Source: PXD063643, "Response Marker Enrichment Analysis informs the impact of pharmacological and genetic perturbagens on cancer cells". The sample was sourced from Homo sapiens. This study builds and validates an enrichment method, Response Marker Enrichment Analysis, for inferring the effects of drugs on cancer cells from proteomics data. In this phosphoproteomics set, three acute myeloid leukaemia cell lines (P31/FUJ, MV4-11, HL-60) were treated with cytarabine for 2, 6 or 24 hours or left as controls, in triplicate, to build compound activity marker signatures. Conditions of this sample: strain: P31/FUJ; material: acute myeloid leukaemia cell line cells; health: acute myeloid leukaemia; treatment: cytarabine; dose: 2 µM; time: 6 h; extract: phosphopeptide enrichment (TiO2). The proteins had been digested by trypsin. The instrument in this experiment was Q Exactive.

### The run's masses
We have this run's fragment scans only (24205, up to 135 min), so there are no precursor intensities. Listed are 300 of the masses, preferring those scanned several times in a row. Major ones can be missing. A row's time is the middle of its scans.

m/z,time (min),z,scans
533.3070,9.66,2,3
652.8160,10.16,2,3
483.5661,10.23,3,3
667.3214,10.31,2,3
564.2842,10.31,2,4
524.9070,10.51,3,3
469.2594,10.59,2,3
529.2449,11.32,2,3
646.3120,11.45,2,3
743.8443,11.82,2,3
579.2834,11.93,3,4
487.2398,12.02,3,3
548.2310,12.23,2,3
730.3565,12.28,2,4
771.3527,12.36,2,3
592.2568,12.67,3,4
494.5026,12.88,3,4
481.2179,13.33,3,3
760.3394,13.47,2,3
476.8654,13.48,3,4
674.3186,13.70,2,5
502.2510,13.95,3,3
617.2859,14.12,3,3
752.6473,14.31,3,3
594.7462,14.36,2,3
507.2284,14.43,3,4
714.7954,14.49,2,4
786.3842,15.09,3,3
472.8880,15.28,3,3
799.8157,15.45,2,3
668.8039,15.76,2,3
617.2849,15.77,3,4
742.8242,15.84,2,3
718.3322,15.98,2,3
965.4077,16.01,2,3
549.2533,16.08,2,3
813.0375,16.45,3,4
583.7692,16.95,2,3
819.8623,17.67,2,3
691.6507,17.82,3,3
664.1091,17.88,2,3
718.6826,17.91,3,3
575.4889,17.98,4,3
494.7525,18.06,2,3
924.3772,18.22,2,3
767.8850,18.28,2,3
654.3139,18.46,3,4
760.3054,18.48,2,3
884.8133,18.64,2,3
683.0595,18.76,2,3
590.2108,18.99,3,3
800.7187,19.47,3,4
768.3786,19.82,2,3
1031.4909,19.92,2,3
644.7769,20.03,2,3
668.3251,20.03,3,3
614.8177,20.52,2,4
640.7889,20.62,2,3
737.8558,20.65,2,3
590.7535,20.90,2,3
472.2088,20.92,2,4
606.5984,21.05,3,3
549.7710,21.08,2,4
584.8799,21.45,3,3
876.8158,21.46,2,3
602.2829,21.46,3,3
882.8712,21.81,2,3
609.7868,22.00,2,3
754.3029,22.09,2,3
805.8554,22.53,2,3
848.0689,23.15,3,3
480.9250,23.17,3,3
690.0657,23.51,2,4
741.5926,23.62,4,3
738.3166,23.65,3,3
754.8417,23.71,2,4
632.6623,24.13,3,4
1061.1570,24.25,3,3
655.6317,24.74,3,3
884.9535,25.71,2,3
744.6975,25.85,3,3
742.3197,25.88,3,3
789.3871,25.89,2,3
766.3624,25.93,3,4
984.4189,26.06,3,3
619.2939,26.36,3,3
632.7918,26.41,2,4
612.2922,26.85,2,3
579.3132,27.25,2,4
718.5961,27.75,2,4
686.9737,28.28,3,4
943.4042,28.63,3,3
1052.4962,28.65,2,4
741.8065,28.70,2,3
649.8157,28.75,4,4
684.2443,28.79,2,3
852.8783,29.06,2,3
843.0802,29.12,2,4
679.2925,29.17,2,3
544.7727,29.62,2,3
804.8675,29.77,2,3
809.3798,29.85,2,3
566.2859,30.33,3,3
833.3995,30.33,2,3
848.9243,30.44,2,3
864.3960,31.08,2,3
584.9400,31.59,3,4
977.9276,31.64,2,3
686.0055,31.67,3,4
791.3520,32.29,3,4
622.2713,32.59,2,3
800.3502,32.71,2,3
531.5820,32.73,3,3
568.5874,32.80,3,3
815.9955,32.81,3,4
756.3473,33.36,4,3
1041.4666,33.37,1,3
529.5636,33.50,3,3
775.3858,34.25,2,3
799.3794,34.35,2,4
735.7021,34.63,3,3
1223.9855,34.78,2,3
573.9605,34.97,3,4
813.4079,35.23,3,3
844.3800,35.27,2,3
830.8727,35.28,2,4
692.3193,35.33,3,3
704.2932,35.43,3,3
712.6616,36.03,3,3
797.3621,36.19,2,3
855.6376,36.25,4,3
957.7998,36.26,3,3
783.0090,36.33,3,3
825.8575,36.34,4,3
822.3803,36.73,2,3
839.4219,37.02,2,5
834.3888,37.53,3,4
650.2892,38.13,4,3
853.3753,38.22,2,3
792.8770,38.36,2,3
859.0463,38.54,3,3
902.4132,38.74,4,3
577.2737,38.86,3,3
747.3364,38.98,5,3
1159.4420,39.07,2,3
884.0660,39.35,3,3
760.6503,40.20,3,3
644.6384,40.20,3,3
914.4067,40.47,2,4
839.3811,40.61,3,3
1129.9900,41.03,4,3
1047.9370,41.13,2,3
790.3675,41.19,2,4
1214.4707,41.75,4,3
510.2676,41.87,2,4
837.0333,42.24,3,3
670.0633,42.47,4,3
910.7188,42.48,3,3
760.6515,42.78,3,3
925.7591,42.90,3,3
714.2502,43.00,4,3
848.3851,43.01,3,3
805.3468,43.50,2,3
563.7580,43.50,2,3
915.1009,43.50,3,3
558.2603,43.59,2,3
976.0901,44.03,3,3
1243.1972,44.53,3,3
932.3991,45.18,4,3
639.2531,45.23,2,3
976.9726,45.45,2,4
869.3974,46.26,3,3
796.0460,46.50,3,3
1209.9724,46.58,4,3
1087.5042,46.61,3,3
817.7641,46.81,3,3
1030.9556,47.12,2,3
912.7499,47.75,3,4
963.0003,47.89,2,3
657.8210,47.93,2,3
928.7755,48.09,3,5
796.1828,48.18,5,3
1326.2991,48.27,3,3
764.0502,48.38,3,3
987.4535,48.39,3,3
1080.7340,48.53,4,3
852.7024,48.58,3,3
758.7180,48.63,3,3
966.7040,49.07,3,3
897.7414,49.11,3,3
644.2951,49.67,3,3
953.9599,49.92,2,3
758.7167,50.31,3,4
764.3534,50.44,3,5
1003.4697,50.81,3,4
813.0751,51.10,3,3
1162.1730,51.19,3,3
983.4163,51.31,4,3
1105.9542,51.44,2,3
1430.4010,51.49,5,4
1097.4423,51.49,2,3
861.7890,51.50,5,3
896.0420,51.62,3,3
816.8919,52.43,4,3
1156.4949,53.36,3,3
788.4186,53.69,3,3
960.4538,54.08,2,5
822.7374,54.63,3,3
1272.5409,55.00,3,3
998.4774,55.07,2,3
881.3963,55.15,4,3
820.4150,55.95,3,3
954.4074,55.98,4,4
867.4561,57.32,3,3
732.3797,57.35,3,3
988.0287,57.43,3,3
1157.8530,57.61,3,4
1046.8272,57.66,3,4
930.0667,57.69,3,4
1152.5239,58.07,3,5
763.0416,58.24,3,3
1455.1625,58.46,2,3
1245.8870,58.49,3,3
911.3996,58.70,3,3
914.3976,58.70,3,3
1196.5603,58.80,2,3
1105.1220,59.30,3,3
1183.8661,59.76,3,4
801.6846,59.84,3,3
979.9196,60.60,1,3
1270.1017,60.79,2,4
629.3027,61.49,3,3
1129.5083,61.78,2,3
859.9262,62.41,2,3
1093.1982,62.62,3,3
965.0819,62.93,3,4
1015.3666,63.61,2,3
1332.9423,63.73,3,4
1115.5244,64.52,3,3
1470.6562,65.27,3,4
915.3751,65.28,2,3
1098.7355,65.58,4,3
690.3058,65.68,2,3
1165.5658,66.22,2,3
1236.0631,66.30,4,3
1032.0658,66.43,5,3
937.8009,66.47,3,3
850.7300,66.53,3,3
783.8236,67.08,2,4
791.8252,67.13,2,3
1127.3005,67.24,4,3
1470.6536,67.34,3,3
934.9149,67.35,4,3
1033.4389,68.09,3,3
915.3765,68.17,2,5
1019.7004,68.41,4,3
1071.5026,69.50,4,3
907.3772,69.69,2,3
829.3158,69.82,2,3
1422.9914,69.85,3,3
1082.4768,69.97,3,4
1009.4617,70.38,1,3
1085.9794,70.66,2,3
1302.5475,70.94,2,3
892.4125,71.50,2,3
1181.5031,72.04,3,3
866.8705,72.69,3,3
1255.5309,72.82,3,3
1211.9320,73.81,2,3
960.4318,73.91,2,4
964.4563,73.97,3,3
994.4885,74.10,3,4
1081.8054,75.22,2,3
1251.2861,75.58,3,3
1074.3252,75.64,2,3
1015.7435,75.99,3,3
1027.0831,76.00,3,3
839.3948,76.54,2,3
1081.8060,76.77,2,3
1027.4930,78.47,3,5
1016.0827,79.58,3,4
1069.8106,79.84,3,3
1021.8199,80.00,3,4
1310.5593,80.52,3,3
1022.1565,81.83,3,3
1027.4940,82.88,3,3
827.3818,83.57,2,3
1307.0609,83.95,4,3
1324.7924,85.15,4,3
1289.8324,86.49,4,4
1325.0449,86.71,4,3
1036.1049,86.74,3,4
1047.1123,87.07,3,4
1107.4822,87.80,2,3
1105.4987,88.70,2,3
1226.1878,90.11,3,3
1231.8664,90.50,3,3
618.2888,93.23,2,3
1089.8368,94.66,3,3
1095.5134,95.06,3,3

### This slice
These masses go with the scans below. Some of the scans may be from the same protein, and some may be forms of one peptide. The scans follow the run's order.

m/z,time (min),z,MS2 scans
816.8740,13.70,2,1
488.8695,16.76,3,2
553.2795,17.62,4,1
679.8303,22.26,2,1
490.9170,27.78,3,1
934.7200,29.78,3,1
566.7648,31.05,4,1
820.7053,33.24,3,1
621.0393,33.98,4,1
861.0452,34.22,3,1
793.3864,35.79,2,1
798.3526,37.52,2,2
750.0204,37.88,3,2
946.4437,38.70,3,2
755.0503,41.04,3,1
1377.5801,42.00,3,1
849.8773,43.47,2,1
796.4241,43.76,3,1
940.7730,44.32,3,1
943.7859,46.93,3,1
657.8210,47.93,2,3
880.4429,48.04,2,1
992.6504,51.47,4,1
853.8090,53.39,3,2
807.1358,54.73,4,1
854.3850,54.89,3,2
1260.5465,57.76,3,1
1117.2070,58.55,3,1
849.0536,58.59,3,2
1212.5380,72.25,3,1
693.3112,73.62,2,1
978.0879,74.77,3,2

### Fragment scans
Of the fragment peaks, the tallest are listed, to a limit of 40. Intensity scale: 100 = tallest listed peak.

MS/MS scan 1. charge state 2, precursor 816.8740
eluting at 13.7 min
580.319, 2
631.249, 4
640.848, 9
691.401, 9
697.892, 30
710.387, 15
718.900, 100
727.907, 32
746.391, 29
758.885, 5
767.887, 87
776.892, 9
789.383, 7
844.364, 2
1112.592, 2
Fragment annotation: {"y6": 789.38, "b6": 580.32, "b8 +PS[Phospho]": 844.36, "y6-H3PO4": 691.40, "b8-H3PO4": 746.39, "precursor-H3PO4^2": 767.89}
Assignment: APRPSAPS[Phospho]PPPRS[Phospho]R
Conf.: about even
Source protein: LysM and putative peptidoglycan-binding domain-containing protein 2 (LYSMD2, Q8IV50), if the peptide is right

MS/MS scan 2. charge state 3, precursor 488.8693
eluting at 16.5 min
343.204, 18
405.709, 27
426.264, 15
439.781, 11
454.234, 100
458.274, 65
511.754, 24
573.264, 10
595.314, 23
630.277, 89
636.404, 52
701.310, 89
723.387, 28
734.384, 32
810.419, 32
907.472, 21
Fragment annotation: {"y4": 458.27, "y7 +GAH": 723.39, "y8 +S": 810.42, "y8^2": 405.71, "y9 +P": 907.47, "y9^2": 454.23, "y10^2 +D": 511.75, "y3-H2O": 343.20}
Assignment: S[Phospho]GSMDPSGAHPSVR
Conf.: about even
Next best: SGS[Phospho]MDPSGAHPSVR (about even)
The site of the modification is ambiguous.
Source protein: KH domain-containing, RNA-binding, signal transduction-associated protein 1 (KHDRBS1, Q07666)

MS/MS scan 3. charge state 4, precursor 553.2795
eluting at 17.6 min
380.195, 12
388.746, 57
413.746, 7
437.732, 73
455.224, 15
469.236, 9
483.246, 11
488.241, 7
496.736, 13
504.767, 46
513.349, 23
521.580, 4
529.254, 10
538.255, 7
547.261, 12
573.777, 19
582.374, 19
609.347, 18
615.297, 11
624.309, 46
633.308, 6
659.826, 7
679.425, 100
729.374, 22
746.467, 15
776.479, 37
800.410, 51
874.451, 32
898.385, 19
Fragment annotation: {"y4": 513.35, "y7 +PPS[Phospho]": 874.45, "y7^2": 437.73, "b3 +IHE": 380.20, "b9^2": 496.74, "b10^2 +T": 547.26, "b12^2 +AT": 633.31, "y5-H3PO4": 582.37, "y6-H3PO4": 679.43, "y7-H3PO4": 776.48, "y7-H3PO4^2": 388.75, "b10-H2O^2": 538.26, "b11-H2O^2": 573.78, "b12-H2O^2": 624.31, "b13-H2O^2": 659.83, "KDPN internal": 455.22}
Assignment: IHEKDPNSATATAPPS[Phospho]PLKR
Conf.: highly likely
Source protein: Ras-responsive element-binding protein 1 (RREB1, Q92766)

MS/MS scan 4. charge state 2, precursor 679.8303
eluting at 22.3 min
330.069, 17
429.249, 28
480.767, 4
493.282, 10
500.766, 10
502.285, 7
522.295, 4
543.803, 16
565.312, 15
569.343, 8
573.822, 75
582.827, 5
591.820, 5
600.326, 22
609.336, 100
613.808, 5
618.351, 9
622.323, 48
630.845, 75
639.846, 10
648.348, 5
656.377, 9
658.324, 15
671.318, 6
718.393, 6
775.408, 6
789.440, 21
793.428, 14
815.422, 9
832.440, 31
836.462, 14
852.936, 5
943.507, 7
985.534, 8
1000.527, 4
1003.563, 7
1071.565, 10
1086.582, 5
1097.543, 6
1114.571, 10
Fragment annotation: {"y5": 569.34, "y7 +HS": 793.43, "y9 +PL": 1003.56, "y9^2": 502.29, "y9-H2O^2": 493.28, "y10-H3PO4^2": 543.80}
Assignment: SST[Phospho]PLHSPSPIR
Conf.: more likely than not
Next best: S[Phospho]STPLHSPSPIR (less likely)
The site of the modification is ambiguous.
Source protein: BAG family molecular chaperone regulator 3 (BAG3, O95817)

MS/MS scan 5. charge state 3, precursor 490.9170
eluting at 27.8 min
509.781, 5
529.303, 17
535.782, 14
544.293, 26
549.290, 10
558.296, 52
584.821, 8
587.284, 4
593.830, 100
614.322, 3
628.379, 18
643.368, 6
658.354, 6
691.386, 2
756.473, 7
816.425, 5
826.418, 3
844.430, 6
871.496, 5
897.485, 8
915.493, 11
Fragment annotation: {"y4": 529.30, "y5 +V": 628.38, "y6 +K": 756.47, "y7 +D": 871.50, "y8^2 +F": 509.78, "y9-H3PO4^2": 544.29, "y10-H3PO4^2": 593.83, "y11-H3PO4^2": 643.37}
Assignment: SVVS[Phospho]FDKVKEPR
Conf.: almost certain
Source protein: Scaffold attachment factor B1 (SAFB, Q15424)

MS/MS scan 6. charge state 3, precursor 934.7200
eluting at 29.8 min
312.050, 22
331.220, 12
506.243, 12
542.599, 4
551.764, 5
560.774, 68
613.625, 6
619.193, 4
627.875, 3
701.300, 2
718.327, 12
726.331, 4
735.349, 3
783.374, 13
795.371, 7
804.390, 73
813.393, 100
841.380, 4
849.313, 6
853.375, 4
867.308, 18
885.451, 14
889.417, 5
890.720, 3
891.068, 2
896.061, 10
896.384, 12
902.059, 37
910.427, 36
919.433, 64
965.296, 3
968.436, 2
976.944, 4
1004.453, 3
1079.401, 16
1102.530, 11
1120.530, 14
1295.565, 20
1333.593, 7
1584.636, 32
Fragment annotation: {"y2 +RR": 331.22, "y9": 1120.53, "y9^2": 560.77, "y13^2": 813.39, "y15^2 +PD": 919.43, "y16^2 +D": 976.94, "b8": 965.30, "y9-H2O": 1102.53, "y9-H2O^2": 551.76, "y13-H2O^2": 804.39, "y15-H2O^2": 910.43, "y16-NH3^2": 968.44, "b8-H3PO4": 867.31, "b10-H3PO4": 1079.40, "b14-H3PO4": 1584.64, "precursor-H3PO4^3": 902.06, "PDPHRD internal": 718.33}
Assignment: FTGS[Phospho]FDDDPDPHRDPYGEEVDRR
Conf.: less likely
Next best: FT[Phospho]GSFDDDPDPHRDPYGEEVDRR (less likely)
The site of the modification is ambiguous.
Source protein: Protein transport protein Sec16A (SEC16A, O15027), if the peptide is right

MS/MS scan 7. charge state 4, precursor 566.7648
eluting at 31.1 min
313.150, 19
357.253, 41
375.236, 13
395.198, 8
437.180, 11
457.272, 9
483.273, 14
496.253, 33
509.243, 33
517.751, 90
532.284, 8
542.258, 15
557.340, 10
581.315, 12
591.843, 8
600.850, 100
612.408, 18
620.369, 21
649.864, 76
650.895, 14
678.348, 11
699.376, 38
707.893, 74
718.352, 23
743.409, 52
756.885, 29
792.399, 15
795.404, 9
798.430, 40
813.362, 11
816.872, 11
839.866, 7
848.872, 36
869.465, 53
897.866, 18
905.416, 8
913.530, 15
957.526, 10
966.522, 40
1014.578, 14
Fragment annotation: {"y3 +PLK": 357.25, "y6 +AAI": 612.41, "y7^2 +H": 375.24, "y9^2 +SE": 483.27, "b3 +KHE": 395.20, "b15^2": 897.87, "b7-H3PO4^2": 437.18, "b14-H3PO4^2": 813.36, "b15-H3PO4^2": 848.87, "b16-H3PO4^2": 905.42}
Assignment: KHEFM[Oxidation]S[Phospho]DTNLSEHAAIPLK
Conf.: more likely than not
Next best: KHEFM[Oxidation]SDT[Phospho]NLSEHAAIPLK (less likely)
The site of the modification is ambiguous.
Source protein: Dedicator of cytokinesis protein 2 (DOCK2, Q92608)

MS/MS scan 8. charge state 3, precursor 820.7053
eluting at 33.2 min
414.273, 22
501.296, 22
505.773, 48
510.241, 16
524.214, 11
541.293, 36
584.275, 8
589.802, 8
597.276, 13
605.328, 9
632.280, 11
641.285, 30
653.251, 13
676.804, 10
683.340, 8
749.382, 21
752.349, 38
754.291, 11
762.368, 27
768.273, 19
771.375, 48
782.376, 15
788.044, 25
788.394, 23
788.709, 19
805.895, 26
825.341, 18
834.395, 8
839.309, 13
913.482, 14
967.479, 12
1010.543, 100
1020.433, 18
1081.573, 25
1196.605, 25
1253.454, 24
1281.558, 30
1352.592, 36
Fragment annotation: {"y4": 414.27, "y5 +S": 501.30, "y8 +FQH": 913.48, "y9 +P": 1010.54, "y9^2": 505.77, "y10 +A": 1081.57, "y10^2": 541.29, "y11 +D": 1196.61, "y15^2": 805.90, "b6": 584.28, "b7 +V": 683.34, "y7-NH3": 749.38, "y11-H2O^2": 589.80, "b8-H3PO4": 752.35, "b13-H3PO4": 1281.56, "b13-H3PO4^2": 641.29, "b14-H3PO4": 1352.59, "b14-H3PO4^2": 676.80, "precursor-H3PO4^3": 788.04, "PFQHS internal": 597.28}
Assignment: KPGDGEVS[Phospho]PSTEDAPFQHSPLGK
Conf.: highly likely
Source protein: Germinal-center associated nuclear protein (MCM3AP, O60318)

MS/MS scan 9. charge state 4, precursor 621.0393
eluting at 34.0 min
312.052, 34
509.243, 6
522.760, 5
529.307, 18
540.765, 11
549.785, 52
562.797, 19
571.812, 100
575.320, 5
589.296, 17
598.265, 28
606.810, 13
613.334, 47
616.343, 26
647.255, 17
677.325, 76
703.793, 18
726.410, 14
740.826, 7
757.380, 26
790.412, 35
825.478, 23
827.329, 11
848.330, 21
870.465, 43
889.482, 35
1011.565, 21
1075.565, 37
Fragment annotation: {"y5": 509.24, "y7 +PA": 677.33, "y8 +L": 790.41, "y9 +V": 889.48, "y10 +W": 1075.57, "y11^2 +H": 606.81, "b13^2": 703.79, "y7-CH4SO": 613.33, "y8-CH4SO": 726.41, "y9-CH4SO": 825.48, "y10-CH4SO": 1011.57}
Assignment: LSSESHHGGS[Phospho]PIHWVLPAGM[Oxidation]SAK
Conf.: about even
Next best: LS[Phospho]SESHHGGSPIHWVLPAGM[Oxidation]SAK (less likely); LSSES[Phospho]HHGGSPIHWVLPAGM[Oxidation]SAK (less likely); LSS[Phospho]ESHHGGSPIHWVLPAGM[Oxidation]SAK (less likely)
The site of the modification is ambiguous.
Source protein: YTH domain-containing protein 1 (YTHDC1, Q96MU7)

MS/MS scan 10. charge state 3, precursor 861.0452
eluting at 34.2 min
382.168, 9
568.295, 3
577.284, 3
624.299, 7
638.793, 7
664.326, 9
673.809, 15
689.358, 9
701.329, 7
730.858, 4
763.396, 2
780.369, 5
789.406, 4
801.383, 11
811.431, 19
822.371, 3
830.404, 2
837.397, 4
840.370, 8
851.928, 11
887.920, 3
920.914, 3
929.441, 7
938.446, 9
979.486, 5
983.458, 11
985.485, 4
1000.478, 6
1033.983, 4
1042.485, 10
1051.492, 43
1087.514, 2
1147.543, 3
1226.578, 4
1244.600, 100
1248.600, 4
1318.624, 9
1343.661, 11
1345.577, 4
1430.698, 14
Fragment annotation: {"y5": 577.28, "y6 +S": 664.33, "y7 +H": 801.38, "y8 +Q": 929.44, "y9 +A": 1000.48, "y10 +F": 1147.54, "y11 +P": 1244.60, "y12 +V": 1343.66, "y13 +S": 1430.70, "y14^2 +E": 780.37, "y15^2 +N": 837.40, "y16^2 +T": 887.92, "y17^2 +T": 938.45, "y19^2 +PE": 1051.49, "y9-NH3": 983.46, "y11-H2O": 1226.58, "y19-H2O^2": 1042.49, "b5-H3PO4": 382.17}
Assignment: SGS[Phospho]PAPETTNESVPFAQHSSLDSR
Conf.: highly likely
Next best: S[Phospho]GSPAPETTNESVPFAQHSSLDSR (less likely)
The site of the modification is ambiguous.
Source protein: Histone-lysine N-methyltransferase SETD1A (SETD1A, O15047)

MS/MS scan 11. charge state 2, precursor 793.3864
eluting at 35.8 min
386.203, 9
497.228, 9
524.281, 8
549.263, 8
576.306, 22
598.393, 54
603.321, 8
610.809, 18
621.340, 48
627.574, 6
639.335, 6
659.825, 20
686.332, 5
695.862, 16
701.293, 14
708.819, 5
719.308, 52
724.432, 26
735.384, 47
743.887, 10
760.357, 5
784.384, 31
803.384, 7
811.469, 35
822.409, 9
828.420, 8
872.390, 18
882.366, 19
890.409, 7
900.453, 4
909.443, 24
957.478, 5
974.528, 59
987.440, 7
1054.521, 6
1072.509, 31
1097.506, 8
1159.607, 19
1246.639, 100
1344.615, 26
Fragment annotation: {"y5": 598.39, "y7 +GS[Phospho]": 822.41, "y8 +S": 909.44, "y9 +Y": 1072.51, "y12 +SGQ": 1344.62, "b4": 386.20, "y7-H3PO4": 724.43, "y8-H3PO4": 811.47, "y9-H3PO4": 974.53, "y11-H3PO4": 1159.61, "y12-H3PO4": 1246.64, "b5-NH3": 497.23, "b9-H3PO4": 890.41, "b10-H3PO4": 987.44, "precursor-H2O^2": 784.38}
Assignment: QISGQYSGS[Phospho]PQLLK
Conf.: almost certain
Source protein: Dedicator of cytokinesis protein 7 (DOCK7, Q96N67)

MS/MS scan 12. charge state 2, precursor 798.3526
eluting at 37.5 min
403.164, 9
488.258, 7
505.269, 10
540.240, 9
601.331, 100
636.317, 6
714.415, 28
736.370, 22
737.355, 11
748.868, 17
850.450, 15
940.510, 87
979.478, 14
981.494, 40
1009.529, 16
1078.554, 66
Fragment annotation: {"y5": 601.33, "y6 +L": 714.42, "y8 +PE": 940.51, "y9-H3PO4": 1009.53, "y9-H3PO4^2": 505.27}
Assignment: ATGDGSS[Phospho]PELPSLER
Conf.: highly likely
Source protein: Zinc finger protein 106 (ZNF106, Q9H2Y7)

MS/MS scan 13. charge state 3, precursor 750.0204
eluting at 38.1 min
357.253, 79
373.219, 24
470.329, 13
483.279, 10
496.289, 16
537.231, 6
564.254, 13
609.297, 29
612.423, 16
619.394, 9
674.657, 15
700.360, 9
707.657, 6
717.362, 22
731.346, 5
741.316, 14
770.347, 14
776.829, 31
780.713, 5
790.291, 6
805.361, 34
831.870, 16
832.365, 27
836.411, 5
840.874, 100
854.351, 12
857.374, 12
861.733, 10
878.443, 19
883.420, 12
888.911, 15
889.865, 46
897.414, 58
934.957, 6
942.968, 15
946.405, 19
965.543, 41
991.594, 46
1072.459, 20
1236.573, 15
Fragment annotation: {"y3 +PLK": 357.25, "y4 +I": 470.33, "y9": 965.54, "y9^2": 483.28, "b14^2": 854.35, "b15^2 +A": 889.87, "b16^2 +I": 946.41, "y16-H3PO4^2": 878.44, "y17-H3PO4^2": 942.97, "b7-H3PO4": 857.37, "b9-H3PO4": 1072.46, "b14-H3PO4^2": 805.36, "b15-H3PO4^2": 840.87, "b16-H3PO4^2": 897.41, "precursor-H3PO4^3": 717.36}
Assignment: KHEFMS[Phospho]DTNLSEHAAIPLK
Conf.: more likely than not
Next best: KHEFMSDT[Phospho]NLSEHAAIPLK (less likely)
The site of the modification is ambiguous.
Source protein: Dedicator of cytokinesis protein 2 (DOCK2, Q92608)

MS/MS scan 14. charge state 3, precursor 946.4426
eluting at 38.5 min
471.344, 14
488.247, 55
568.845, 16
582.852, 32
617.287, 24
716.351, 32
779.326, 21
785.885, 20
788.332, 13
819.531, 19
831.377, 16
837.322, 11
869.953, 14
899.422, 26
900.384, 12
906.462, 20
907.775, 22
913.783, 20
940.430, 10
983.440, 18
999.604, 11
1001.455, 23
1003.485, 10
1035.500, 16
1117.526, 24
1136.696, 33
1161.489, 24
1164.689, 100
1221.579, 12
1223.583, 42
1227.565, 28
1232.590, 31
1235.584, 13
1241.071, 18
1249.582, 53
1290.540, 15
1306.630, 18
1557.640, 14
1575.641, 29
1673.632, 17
Fragment annotation: {"y4": 488.25, "y5 +E": 617.29, "y6 +V": 716.35, "y7 +D": 831.38, "y14": 1673.63, "y14^2": 837.32, "b8": 819.53, "b11 +PTF": 1164.69, "b11^2": 582.85, "b16^2": 869.95, "y9-H3PO4": 1001.46, "y10-H3PO4": 1161.49, "y11-H3PO4": 1290.54, "y14-H3PO4": 1575.64, "y14-H3PO4^2": 788.33, "y23-H3PO4^2": 1249.58, "b10-H2O": 999.60, "b23-H3PO4^2": 1232.59, "a11": 1136.70, "precursor-H3PO4^3": 913.78, "precursor-H2O^3": 940.43}
Assignment: KLGPGRPLPTFPTSEC[Carbamidomethyl]TS[Phospho]DVEPDTR
Conf.: more likely than not
Next best: KLGPGRPLPTFPTSEC[Carbamidomethyl]T[Phospho]SDVEPDTR (less likely)
The site of the modification is ambiguous.
Source protein: ATP-dependent RNA helicase DDX54 (DDX54, Q8TDD1)

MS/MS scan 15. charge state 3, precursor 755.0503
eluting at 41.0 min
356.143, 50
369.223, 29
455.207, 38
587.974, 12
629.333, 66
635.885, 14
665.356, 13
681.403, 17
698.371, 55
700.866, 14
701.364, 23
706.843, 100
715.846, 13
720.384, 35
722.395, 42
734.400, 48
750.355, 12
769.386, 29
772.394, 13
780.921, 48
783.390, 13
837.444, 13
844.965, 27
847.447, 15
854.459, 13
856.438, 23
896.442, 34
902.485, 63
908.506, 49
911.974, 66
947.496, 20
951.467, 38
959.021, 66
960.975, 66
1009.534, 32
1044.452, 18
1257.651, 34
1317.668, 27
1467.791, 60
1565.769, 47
Fragment annotation: {"y6": 698.37, "y8 +PI": 908.51, "y13^2": 772.39, "y16^2 +DKD": 951.47, "b13": 1565.77, "b13^2": 783.39, "b15^2 +PE": 896.44, "y14-H3PO4^2": 780.92, "y15-H3PO4^2": 844.97, "y16-H3PO4^2": 902.49, "y17-H3PO4^2": 959.02, "b11-H3PO4": 1257.65, "b11-H3PO4^2": 629.33, "b13-H3PO4": 1467.79, "b13-H3PO4^2": 734.40, "b15-H3PO4^2": 847.45, "b16-H3PO4^2": 911.97, "precursor-H3PO4^3": 722.40, "PEE internal": 356.14}
Assignment: TFLDKDAQRLS[Phospho]PIPEEVPK
Conf.: almost certain
Source protein: Remodeling and spacing factor 1 (RSF1, Q96T23)

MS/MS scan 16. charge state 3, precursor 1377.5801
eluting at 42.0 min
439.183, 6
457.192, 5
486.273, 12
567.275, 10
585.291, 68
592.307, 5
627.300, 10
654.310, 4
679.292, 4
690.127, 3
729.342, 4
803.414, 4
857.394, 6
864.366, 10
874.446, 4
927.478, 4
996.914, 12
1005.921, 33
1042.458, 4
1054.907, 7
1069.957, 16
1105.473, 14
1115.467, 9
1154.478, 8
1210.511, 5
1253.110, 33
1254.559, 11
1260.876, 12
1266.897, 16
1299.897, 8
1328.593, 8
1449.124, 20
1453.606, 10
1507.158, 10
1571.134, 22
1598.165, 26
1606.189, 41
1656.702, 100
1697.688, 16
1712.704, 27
Fragment annotation: {"y5": 585.29, "y7 +GS": 729.34, "y8 +Q": 857.39, "y10 +EE": 1115.47, "y19^2": 1054.91, "y22^2 +AGA": 1154.48, "b5": 592.31, "y5-H2O": 567.28, "y6-H2O": 654.31, "y14-H3PO4": 1453.61, "y16-H3PO4^2": 864.37, "y19-H3PO4^2": 1005.92, "y21-H3PO4^2": 1069.96, "y22-H3PO4^2": 1105.47, "y31-H3PO4^2": 1606.19, "y32-H3PO4^2": 1656.70, "b7-H2O": 803.41, "b8-H2O": 874.45, "PPED internal": 439.18}
Assignment: FSPFLQTAEDNTQDEVAGAPADHHGPS[Phospho]DEEQGSPPEDK picked at isotope +1
Conf.: more likely than not
Next best: FSPFLQTAEDN[Deamidated]TQDEVAGAPADHHGPS[Phospho]DEEQGSPPEDK (less likely); FSPFLQTAEDNTQ[Deamidated]DEVAGAPADHHGPS[Phospho]DEEQGSPPEDK (less likely)
The 1 Da shift has two readings: isotope or deamidation.
Source protein: Ras-responsive element-binding protein 1 (RREB1, Q92766)

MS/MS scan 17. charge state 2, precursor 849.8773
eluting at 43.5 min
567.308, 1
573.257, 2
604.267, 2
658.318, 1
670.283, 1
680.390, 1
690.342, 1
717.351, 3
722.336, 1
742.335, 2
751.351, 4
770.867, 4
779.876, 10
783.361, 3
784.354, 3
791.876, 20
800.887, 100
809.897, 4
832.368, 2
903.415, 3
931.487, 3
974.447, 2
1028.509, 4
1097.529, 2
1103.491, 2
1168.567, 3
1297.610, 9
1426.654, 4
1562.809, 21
Fragment annotation: {"y9": 1168.57, "y10 +E": 1297.61, "b8": 832.37, "y13-NH3^2": 784.35, "b13-H3PO4": 1426.65, "precursor-H3PO4^2": 800.89}
Assignment: NESAESTLHS[Phospho]QFIR
Conf.: highly likely
Source protein: Transient receptor potential cation channel subfamily M member 6 (TRPM6, Q9BX84)

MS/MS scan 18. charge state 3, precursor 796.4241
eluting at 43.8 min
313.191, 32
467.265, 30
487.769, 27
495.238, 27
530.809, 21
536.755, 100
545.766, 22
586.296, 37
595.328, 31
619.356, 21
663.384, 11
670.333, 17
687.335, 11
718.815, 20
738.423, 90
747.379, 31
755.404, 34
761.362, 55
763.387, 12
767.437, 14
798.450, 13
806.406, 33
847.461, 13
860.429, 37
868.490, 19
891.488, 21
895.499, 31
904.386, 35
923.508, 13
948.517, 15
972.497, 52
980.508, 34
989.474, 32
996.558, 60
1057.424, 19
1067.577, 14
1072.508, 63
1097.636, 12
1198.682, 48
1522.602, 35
Fragment annotation: {"y10": 1097.64, "y11 +T": 1198.68, "b7": 761.36, "b8 +V": 860.43, "b9 +E": 989.47, "b9^2": 495.24, "b10^2 +T": 545.77, "b18^2": 972.50, "b7-H3PO4": 663.38, "b9-H3PO4": 891.49, "b10-H2O": 1072.51, "b10-H2O^2": 536.76, "b11-H2O^2": 586.30, "b13-H2O^2": 687.34, "b18-H3PO4^2": 923.51, "PQQI internal": 467.27}
Assignment: TS[Phospho]PKPAVVETVTTAKPQQIQAL
Conf.: highly likely
Source protein: Methionine--tRNA ligase, cytoplasmic (MARS1, P56192)

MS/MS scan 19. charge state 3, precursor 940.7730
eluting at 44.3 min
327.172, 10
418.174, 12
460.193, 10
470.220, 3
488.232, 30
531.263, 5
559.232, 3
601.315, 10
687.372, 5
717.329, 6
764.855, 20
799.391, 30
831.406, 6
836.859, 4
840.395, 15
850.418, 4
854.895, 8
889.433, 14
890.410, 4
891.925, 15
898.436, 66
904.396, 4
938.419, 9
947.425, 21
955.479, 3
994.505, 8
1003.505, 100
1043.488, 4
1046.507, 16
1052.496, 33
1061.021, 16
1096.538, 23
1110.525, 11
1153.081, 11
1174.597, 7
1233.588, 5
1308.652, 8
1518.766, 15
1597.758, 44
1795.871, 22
Fragment annotation: {"y4": 488.23, "y5 +L": 601.32, "y7 +TE": 831.41, "y9 +SQ": 1046.51, "y10 +K": 1174.60, "y16^2": 947.43, "y18^2 +PL": 1052.50, "b4": 418.17, "b5 +I": 531.26, "b7 +AD": 717.33, "y4-H2O": 470.22, "y14-H3PO4": 1597.76, "y14-H3PO4^2": 799.39, "y16-H3PO4": 1795.87, "y16-H3PO4^2": 898.44, "y16-H2O^2": 938.42, "y18-H3PO4^2": 1003.51, "y18-H2O^2": 1043.49, "y19-H3PO4^2": 1061.02, "y20-H3PO4^2": 1096.54, "y21-H3PO4^2": 1153.08}
Assignment: SAVC[Carbamidomethyl]IADPLPTPS[Phospho]QEKSQTELPDEK
Conf.: highly likely
Source protein: Ribonucleases P/MRP protein subunit POP1 (POP1, Q99575)

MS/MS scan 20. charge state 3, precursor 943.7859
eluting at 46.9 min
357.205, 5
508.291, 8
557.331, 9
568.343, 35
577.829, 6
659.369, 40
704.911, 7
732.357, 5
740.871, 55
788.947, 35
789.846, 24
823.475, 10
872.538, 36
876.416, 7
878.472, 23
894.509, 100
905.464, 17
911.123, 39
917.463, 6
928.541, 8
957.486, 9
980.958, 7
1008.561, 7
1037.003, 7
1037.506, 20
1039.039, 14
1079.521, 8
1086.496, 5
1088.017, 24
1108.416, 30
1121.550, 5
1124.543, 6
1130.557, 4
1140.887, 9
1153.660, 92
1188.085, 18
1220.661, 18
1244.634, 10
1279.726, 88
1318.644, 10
Fragment annotation: {"y6": 659.37, "y9 +GVL": 928.54, "y11 +PQ": 1153.66, "b5": 557.33, "b9": 957.49, "y20-H3PO4^2": 1088.02, "y22-H3PO4^2": 1188.09, "y23-H3PO4^2": 1244.63, "b19-H3PO4^2": 1037.00, "precursor-H3PO4^3": 911.12}
Assignment: KDLSLGLDDS[Phospho]RTNT[Phospho]PQGVLPSSQLK
Conf.: about even
Next best: KDLSLGLDDSRT[Phospho]NT[Phospho]PQGVLPSSQLK (less likely); KDLSLGLDDS[Phospho]RT[Phospho]NTPQGVLPSSQLK (less likely)
The site of the modification is ambiguous.
Source protein: Cyclin-dependent kinase 13 (CDK13, Q14004)

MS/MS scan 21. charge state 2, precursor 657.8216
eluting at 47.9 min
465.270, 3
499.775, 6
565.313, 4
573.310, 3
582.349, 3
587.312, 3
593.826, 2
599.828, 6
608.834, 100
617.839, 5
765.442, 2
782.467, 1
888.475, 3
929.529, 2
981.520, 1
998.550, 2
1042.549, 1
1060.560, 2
Fragment annotation: {"y5": 582.35, "y7 +SL": 782.47, "y8 +F": 929.53, "y8^2": 465.27, "y5-NH3": 565.31, "y7-NH3": 765.44, "y9-H3PO4": 998.55, "y9-H3PO4^2": 499.78, "y10-H3PO4^2": 573.31, "b8-H3PO4": 888.48, "b10-H3PO4": 1042.55, "precursor-H3PO4^2": 608.83}
Assignment: AFS[Phospho]FSLPRPGR
Conf.: almost certain
Source protein: RAS guanyl-releasing protein 2 (RASGRP2, Q7LDG7)

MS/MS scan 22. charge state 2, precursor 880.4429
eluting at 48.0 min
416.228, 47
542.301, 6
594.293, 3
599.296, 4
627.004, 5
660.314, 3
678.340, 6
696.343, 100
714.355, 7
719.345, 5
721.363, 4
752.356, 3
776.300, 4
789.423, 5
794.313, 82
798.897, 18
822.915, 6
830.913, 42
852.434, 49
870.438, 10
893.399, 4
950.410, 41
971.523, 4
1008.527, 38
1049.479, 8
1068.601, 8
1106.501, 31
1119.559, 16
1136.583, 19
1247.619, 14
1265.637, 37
Fragment annotation: {"y4": 416.23, "y8": 794.31, "y9 +V": 893.40, "y10 +G": 950.41, "y11 +V": 1049.48, "y12 +G": 1106.50, "y7-H3PO4": 599.30, "y8-H3PO4": 696.34, "y8-H2O": 776.30, "y10-H3PO4": 852.43, "y12-H3PO4": 1008.53, "y13-H3PO4": 1136.58, "y14-H3PO4": 1265.64}
Assignment: LLGIEQGVGVPGGS[Phospho]PGSR
Conf.: almost certain
Source protein: Protein unc-13 homolog D (UNC13D, Q70J99)

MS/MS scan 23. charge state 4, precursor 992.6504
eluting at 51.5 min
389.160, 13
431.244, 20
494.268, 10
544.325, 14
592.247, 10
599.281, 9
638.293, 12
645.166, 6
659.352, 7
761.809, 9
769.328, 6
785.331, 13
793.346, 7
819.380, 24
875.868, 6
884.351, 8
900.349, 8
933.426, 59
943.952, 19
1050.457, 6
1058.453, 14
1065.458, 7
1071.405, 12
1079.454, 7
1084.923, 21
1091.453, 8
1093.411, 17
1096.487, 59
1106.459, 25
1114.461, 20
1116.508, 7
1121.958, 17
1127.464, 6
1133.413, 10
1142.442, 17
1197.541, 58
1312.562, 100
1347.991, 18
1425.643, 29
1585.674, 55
Fragment annotation: none made
Assignment: no peptide assigned

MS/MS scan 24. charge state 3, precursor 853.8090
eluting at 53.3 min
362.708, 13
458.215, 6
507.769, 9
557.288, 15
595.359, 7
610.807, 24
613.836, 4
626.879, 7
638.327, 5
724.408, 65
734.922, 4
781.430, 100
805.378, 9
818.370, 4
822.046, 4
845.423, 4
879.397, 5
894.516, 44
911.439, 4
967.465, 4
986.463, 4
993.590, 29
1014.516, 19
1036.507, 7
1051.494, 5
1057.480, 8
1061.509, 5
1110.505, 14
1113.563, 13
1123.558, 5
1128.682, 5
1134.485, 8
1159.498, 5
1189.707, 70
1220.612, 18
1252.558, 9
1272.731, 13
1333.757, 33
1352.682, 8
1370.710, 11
Fragment annotation: {"y7": 724.41, "y7^2": 362.71, "y8 +G": 781.43, "y9 +L": 894.52, "y10 +V": 993.59, "y12 +PV": 1189.71, "y12^2": 595.36, "y14 +GS": 1333.76, "b8": 818.37, "b9^2 +P": 458.22, "b10 +V": 1014.52, "b11 +V": 1113.56, "b11^2": 557.29, "b12^2 +L": 613.84, "b14 +GS": 1370.71, "b12-H3PO4": 1128.68, "b14-H3PO4": 1272.73, "b14-H2O": 1352.68, "b16-H3PO4^2": 734.92}
Assignment: AT[Phospho]PTKAPAPVVLGSPVVLGPPVGQAR
Conf.: more likely than not
Next best: ATPT[Phospho]KAPAPVVLGSPVVLGPPVGQAR (less likely)
The site of the modification is ambiguous.
Source protein: Zinc finger protein 574 (ZNF574, Q6ZN55)

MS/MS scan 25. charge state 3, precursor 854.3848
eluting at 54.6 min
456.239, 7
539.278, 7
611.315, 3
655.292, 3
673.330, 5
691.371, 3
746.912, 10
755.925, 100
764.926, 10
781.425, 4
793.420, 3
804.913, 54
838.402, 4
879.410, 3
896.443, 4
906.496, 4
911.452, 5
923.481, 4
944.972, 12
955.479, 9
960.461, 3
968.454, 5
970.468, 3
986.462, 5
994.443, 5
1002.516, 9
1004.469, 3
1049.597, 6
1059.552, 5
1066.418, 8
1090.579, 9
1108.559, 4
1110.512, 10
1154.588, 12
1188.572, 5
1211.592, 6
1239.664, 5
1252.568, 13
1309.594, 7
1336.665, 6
Fragment annotation: {"y4": 456.24, "y8": 879.41, "y9 +D": 994.44, "y12 +PFA": 1309.59, "y12^2": 655.29, "y17^2": 960.46, "b10": 1252.57, "y5-H3PO4": 539.28, "y8-H3PO4": 781.43, "y9-H3PO4": 896.44, "y12-H3PO4": 1211.59, "y15-H2O^2": 838.40, "y17-H3PO4^2": 911.45, "b10-H3PO4": 1154.59, "b10-CH4SO": 1188.57, "b18-H3PO4^2": 1004.47, "b20-H3PO4^2": 1110.51}
Assignment: TM[Oxidation]IIS[Phospho]PERLDPFADGGKT[Phospho]PDPK
Conf.: more likely than not
Next best: T[Phospho]M[Oxidation]IISPERLDPFADGGKT[Phospho]PDPK (less likely)
The site of the modification is ambiguous.
Source protein: Splicing factor 3B subunit 1 (SF3B1, O75533)

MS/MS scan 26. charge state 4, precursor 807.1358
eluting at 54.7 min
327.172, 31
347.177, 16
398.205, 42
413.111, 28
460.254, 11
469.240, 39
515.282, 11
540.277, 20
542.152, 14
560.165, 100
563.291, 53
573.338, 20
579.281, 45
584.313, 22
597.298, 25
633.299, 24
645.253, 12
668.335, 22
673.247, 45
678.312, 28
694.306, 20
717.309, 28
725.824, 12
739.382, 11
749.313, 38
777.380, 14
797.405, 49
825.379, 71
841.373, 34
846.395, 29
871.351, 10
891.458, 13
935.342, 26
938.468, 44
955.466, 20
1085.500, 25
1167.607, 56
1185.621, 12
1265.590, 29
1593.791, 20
Fragment annotation: {"y4": 460.25, "y5 +L": 573.34, "y12": 1265.59, "y12^2": 633.30, "y15^2 +GGA": 725.82, "y18^2 +PGS": 846.40, "b4": 327.17, "b5 +A": 398.21, "b6 +A": 469.24, "b7 +A": 540.28, "b8 +G": 597.30, "b9 +A": 668.34, "b10 +A": 739.38, "y12-H3PO4": 1167.61, "y12-H3PO4^2": 584.31, "y18-H3PO4": 1593.79, "y18-H3PO4^2": 797.41, "b8-H2O": 579.28}
Assignment: [Acetyl]-AAAAAAAGAAGSAAPAAAAGAPGSGGAPSGS[Phospho]QGVLIGDR
Conf.: more likely than not
Next best: [Acetyl]-AAAAAAAGAAGSAAPAAAAGAPGSGGAPS[Phospho]GSQGVLIGDR (less likely)
The site of the modification is ambiguous.
Source protein: Cyclin-L2 (CCNL2, Q96S94)

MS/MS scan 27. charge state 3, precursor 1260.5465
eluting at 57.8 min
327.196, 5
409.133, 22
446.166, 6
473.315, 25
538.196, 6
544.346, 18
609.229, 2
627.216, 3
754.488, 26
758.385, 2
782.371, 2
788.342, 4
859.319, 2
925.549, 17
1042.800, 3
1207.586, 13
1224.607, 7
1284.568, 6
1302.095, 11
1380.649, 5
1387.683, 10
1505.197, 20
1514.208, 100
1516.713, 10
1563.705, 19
Fragment annotation: none made
Assignment: unidentified

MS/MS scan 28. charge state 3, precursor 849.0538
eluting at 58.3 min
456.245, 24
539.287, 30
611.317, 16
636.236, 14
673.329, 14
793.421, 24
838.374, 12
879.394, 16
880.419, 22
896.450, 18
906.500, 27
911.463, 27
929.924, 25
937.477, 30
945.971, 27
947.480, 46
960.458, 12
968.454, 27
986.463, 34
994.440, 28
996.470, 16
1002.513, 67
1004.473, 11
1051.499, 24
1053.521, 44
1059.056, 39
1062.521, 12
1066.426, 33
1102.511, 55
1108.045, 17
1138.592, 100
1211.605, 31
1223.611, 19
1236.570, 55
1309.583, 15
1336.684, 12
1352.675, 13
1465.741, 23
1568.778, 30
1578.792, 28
Fragment annotation: {"y4": 456.25, "y8": 879.39, "y9 +D": 994.44, "y12 +PFA": 1309.58, "y17^2": 960.46, "b10": 1236.57, "y5-H3PO4": 539.29, "y9-H3PO4": 896.45, "y12-H3PO4": 1211.61, "y17-H3PO4^2": 911.46, "y19-H3PO4^2": 1051.50, "y20-H3PO4^2": 1108.05, "b10-H3PO4": 1138.59, "b14-H3PO4": 1568.78, "b18-H3PO4^2": 996.47, "b20-H3PO4^2": 1102.51, "PERLD internal": 611.32}
Assignment: TMIIS[Phospho]PERLDPFADGGKT[Phospho]PDPK
Conf.: highly likely
Source protein: Splicing factor 3B subunit 1 (SF3B1, O75533)

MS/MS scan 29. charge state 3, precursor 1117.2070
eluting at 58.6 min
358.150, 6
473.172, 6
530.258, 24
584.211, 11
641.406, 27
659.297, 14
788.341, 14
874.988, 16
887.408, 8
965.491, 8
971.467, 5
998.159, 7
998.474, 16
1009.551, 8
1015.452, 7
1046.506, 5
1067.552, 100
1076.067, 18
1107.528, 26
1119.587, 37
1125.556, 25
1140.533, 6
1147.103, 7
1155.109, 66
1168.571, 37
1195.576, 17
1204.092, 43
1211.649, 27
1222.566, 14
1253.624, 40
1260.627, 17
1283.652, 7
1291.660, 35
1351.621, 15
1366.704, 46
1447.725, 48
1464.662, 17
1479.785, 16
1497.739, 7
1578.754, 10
Fragment annotation: {"y5": 641.41, "y9": 1107.53, "y10 +D": 1222.57, "y11 +E": 1351.62, "y12 +I": 1464.66, "y21^2": 1168.57, "y22^2 +A": 1204.09, "y23^2 +L": 1260.63, "y9-H3PO4": 1009.55, "y11-H3PO4": 1253.62, "y12-H3PO4": 1366.70, "y13-H3PO4": 1479.79, "y20-H3PO4^2": 1076.07, "y21-H3PO4^2": 1119.59, "y22-H3PO4^2": 1155.11, "y22-NH3^2": 1195.58, "y23-H3PO4^2": 1211.65, "y24-H3PO4^2": 1291.66, "y27-H3PO4^2": 1447.73}
Assignment: VEEPSQC[Carbamidomethyl]LASGTAISELIIEDNNAS[Phospho]PQKLR
Conf.: highly likely
Source protein: Telomere-associated protein RIF1 (RIF1, Q5UIP0)

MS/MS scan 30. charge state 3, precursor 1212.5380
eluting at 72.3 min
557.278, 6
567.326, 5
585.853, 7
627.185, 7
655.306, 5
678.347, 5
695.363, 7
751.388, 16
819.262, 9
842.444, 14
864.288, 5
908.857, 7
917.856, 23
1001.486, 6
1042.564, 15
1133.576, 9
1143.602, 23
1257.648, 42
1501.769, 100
Fragment annotation: {"y6": 695.36, "y7 +F": 842.44, "y9 +SL": 1042.56, "y10 +T": 1143.60, "y11 +N": 1257.65, "y13 +PF": 1501.77, "y13^2": 751.39, "y6-NH3": 678.35}
Assignment: IVSDGEDEDDSFKDTSS[Phospho]INPFNTSLFQFSSVK
Conf.: less likely
Next best: IVS[Phospho]DGEDEDDSFKDTSSINPFNTSLFQFSSVK (less likely); IVSDGEDEDDSFKDTS[Phospho]SINPFNTSLFQFSSVK (less likely); IVSDGEDEDDS[Phospho]FKDTSSINPFNTSLFQFSSVK (less likely)
The site of the modification is ambiguous.
Source protein: DNA excision repair protein ERCC-6-like (ERCC6L, Q2NKX8), if the peptide is right

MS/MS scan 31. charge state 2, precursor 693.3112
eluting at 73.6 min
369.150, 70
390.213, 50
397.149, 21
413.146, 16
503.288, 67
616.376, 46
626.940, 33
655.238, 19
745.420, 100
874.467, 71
Fragment annotation: {"y3 +SQR": 390.21, "y4 +L": 503.29, "y5 +I": 616.38, "y6 +E": 745.42, "y7 +E": 874.47}
Assignment: C[Carbamidomethyl]AS[Phospho]LEEILSQR
Conf.: almost certain
Source protein: Pleckstrin homology domain-containing family O member 1 (PLEKHO1, Q53GL0)

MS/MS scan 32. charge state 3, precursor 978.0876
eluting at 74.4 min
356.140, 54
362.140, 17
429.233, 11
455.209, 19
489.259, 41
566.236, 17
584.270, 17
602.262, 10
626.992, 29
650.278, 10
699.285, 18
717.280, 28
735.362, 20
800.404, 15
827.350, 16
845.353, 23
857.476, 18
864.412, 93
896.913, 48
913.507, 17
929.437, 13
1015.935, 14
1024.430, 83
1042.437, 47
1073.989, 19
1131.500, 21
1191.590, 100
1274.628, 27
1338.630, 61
Fragment annotation: {"y4": 489.26, "y6 +M[Oxidation]V": 735.36, "y7 +E": 864.41, "y10 +DVL": 1191.59, "y11 +M[Oxidation]": 1338.63, "y15^2": 896.91, "b5": 602.26, "b7 +QD": 845.35, "y7-CH4SO": 800.40, "b5-H2O": 584.27, "b7-H2O": 827.35, "b9-H3PO4": 1042.44, "b12-H3PO4^2": 699.29, "PEE internal": 356.14, "PEEV internal": 455.21}
Assignment: ESEKQQDS[Phospho]QPEEVM[Oxidation]DVLEM[Oxidation]VENVK
Conf.: more likely than not
Next best: ES[Phospho]EKQQDSQPEEVM[Oxidation]DVLEM[Oxidation]VENVK (less likely)
The site of the modification is ambiguous.
Source protein: Pinin (PNN, Q9H307)

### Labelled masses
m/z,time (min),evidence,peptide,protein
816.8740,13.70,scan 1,APRPSAPS[Phospho]PPPRS[Phospho]R (uncertain),"LYSMD2, if the peptide is right"
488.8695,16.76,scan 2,S[Phospho]GSMDPSGAHPSVR (site uncertain),KHDRBS1
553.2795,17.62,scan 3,IHEKDPNSATATAPPS[Phospho]PLKR,RREB1
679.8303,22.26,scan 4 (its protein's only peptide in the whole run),SST[Phospho]PLHSPSPIR (site uncertain),BAG3 (rests on one peptide)
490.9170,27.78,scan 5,SVVS[Phospho]FDKVKEPR,SAFB
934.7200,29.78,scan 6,FTGS[Phospho]FDDDPDPHRDPYGEEVDRR (only a guess),"SEC16A, if the peptide is right"
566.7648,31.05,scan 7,KHEFM[Oxidation]S[Phospho]DTNLSEHAAIPLK (site uncertain),DOCK2
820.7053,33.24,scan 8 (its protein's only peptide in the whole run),KPGDGEVS[Phospho]PSTEDAPFQHSPLGK,MCM3AP (rests on one peptide)
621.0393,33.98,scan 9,LSSESHHGGS[Phospho]PIHWVLPAGM[Oxidation]SAK (site uncertain),YTHDC1
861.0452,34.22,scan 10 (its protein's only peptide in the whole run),SGS[Phospho]PAPETTNESVPFAQHSSLDSR (site uncertain),SETD1A (rests on one peptide)
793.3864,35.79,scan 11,QISGQYSGS[Phospho]PQLLK,DOCK7
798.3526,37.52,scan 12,ATGDGSS[Phospho]PELPSLER,ZNF106
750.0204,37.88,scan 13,KHEFMS[Phospho]DTNLSEHAAIPLK (site uncertain),DOCK2
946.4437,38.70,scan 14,KLGPGRPLPTFPTSEC[Carbamidomethyl]TS[Phospho]DVEPDTR (site uncertain),DDX54
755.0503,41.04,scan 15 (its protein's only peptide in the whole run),TFLDKDAQRLS[Phospho]PIPEEVPK,RSF1 (rests on one peptide)
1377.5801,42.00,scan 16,FSPFLQTAEDNTQDEVAGAPADHHGPS[Phospho]DEEQGSPPEDK picked at isotope +1 (uncertain),RREB1
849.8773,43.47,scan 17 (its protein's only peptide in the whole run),NESAESTLHS[Phospho]QFIR,TRPM6 (rests on one peptide)
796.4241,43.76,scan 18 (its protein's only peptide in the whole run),TS[Phospho]PKPAVVETVTTAKPQQIQAL,MARS1 (rests on one peptide)
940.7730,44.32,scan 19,SAVC[Carbamidomethyl]IADPLPTPS[Phospho]QEKSQTELPDEK,POP1
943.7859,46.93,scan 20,KDLSLGLDDS[Phospho]RTNT[Phospho]PQGVLPSSQLK (site uncertain),CDK13
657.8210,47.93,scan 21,AFS[Phospho]FSLPRPGR,RASGRP2
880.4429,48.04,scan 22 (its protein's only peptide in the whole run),LLGIEQGVGVPGGS[Phospho]PGSR,UNC13D (rests on one peptide)
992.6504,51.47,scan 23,unknown,-
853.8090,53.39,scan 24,AT[Phospho]PTKAPAPVVLGSPVVLGPPVGQAR (site uncertain),ZNF574
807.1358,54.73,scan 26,[Acetyl]-AAAAAAAGAAGSAAPAAAAGAPGSGGAPSGS[Phospho]QGVLIGDR (site uncertain),CCNL2
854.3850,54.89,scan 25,TM[Oxidation]IIS[Phospho]PERLDPFADGGKT[Phospho]PDPK (site uncertain),SF3B1
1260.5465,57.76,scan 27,unknown,-
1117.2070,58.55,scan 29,VEEPSQC[Carbamidomethyl]LASGTAISELIIEDNNAS[Phospho]PQKLR,RIF1
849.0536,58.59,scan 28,TMIIS[Phospho]PERLDPFADGGKT[Phospho]PDPK,SF3B1
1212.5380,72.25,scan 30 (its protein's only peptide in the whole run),IVSDGEDEDDSFKDTSS[Phospho]INPFNTSLFQFSSVK (only a guess),"ERCC6L, if the peptide is right (rests on one peptide)"
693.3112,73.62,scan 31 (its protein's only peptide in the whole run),C[Carbamidomethyl]AS[Phospho]LEEILSQR,PLEKHO1 (rests on one peptide)
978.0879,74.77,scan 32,ESEKQQDS[Phospho]QPEEVM[Oxidation]DVLEM[Oxidation]VENVK (site uncertain),PNN

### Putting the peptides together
- Scans 3 and 16: 2 peptides of Ras-responsive element-binding protein 1 (RREB1, Q92766). These scans cover residues 146-165 and 1193-1230 of its 1687 residues.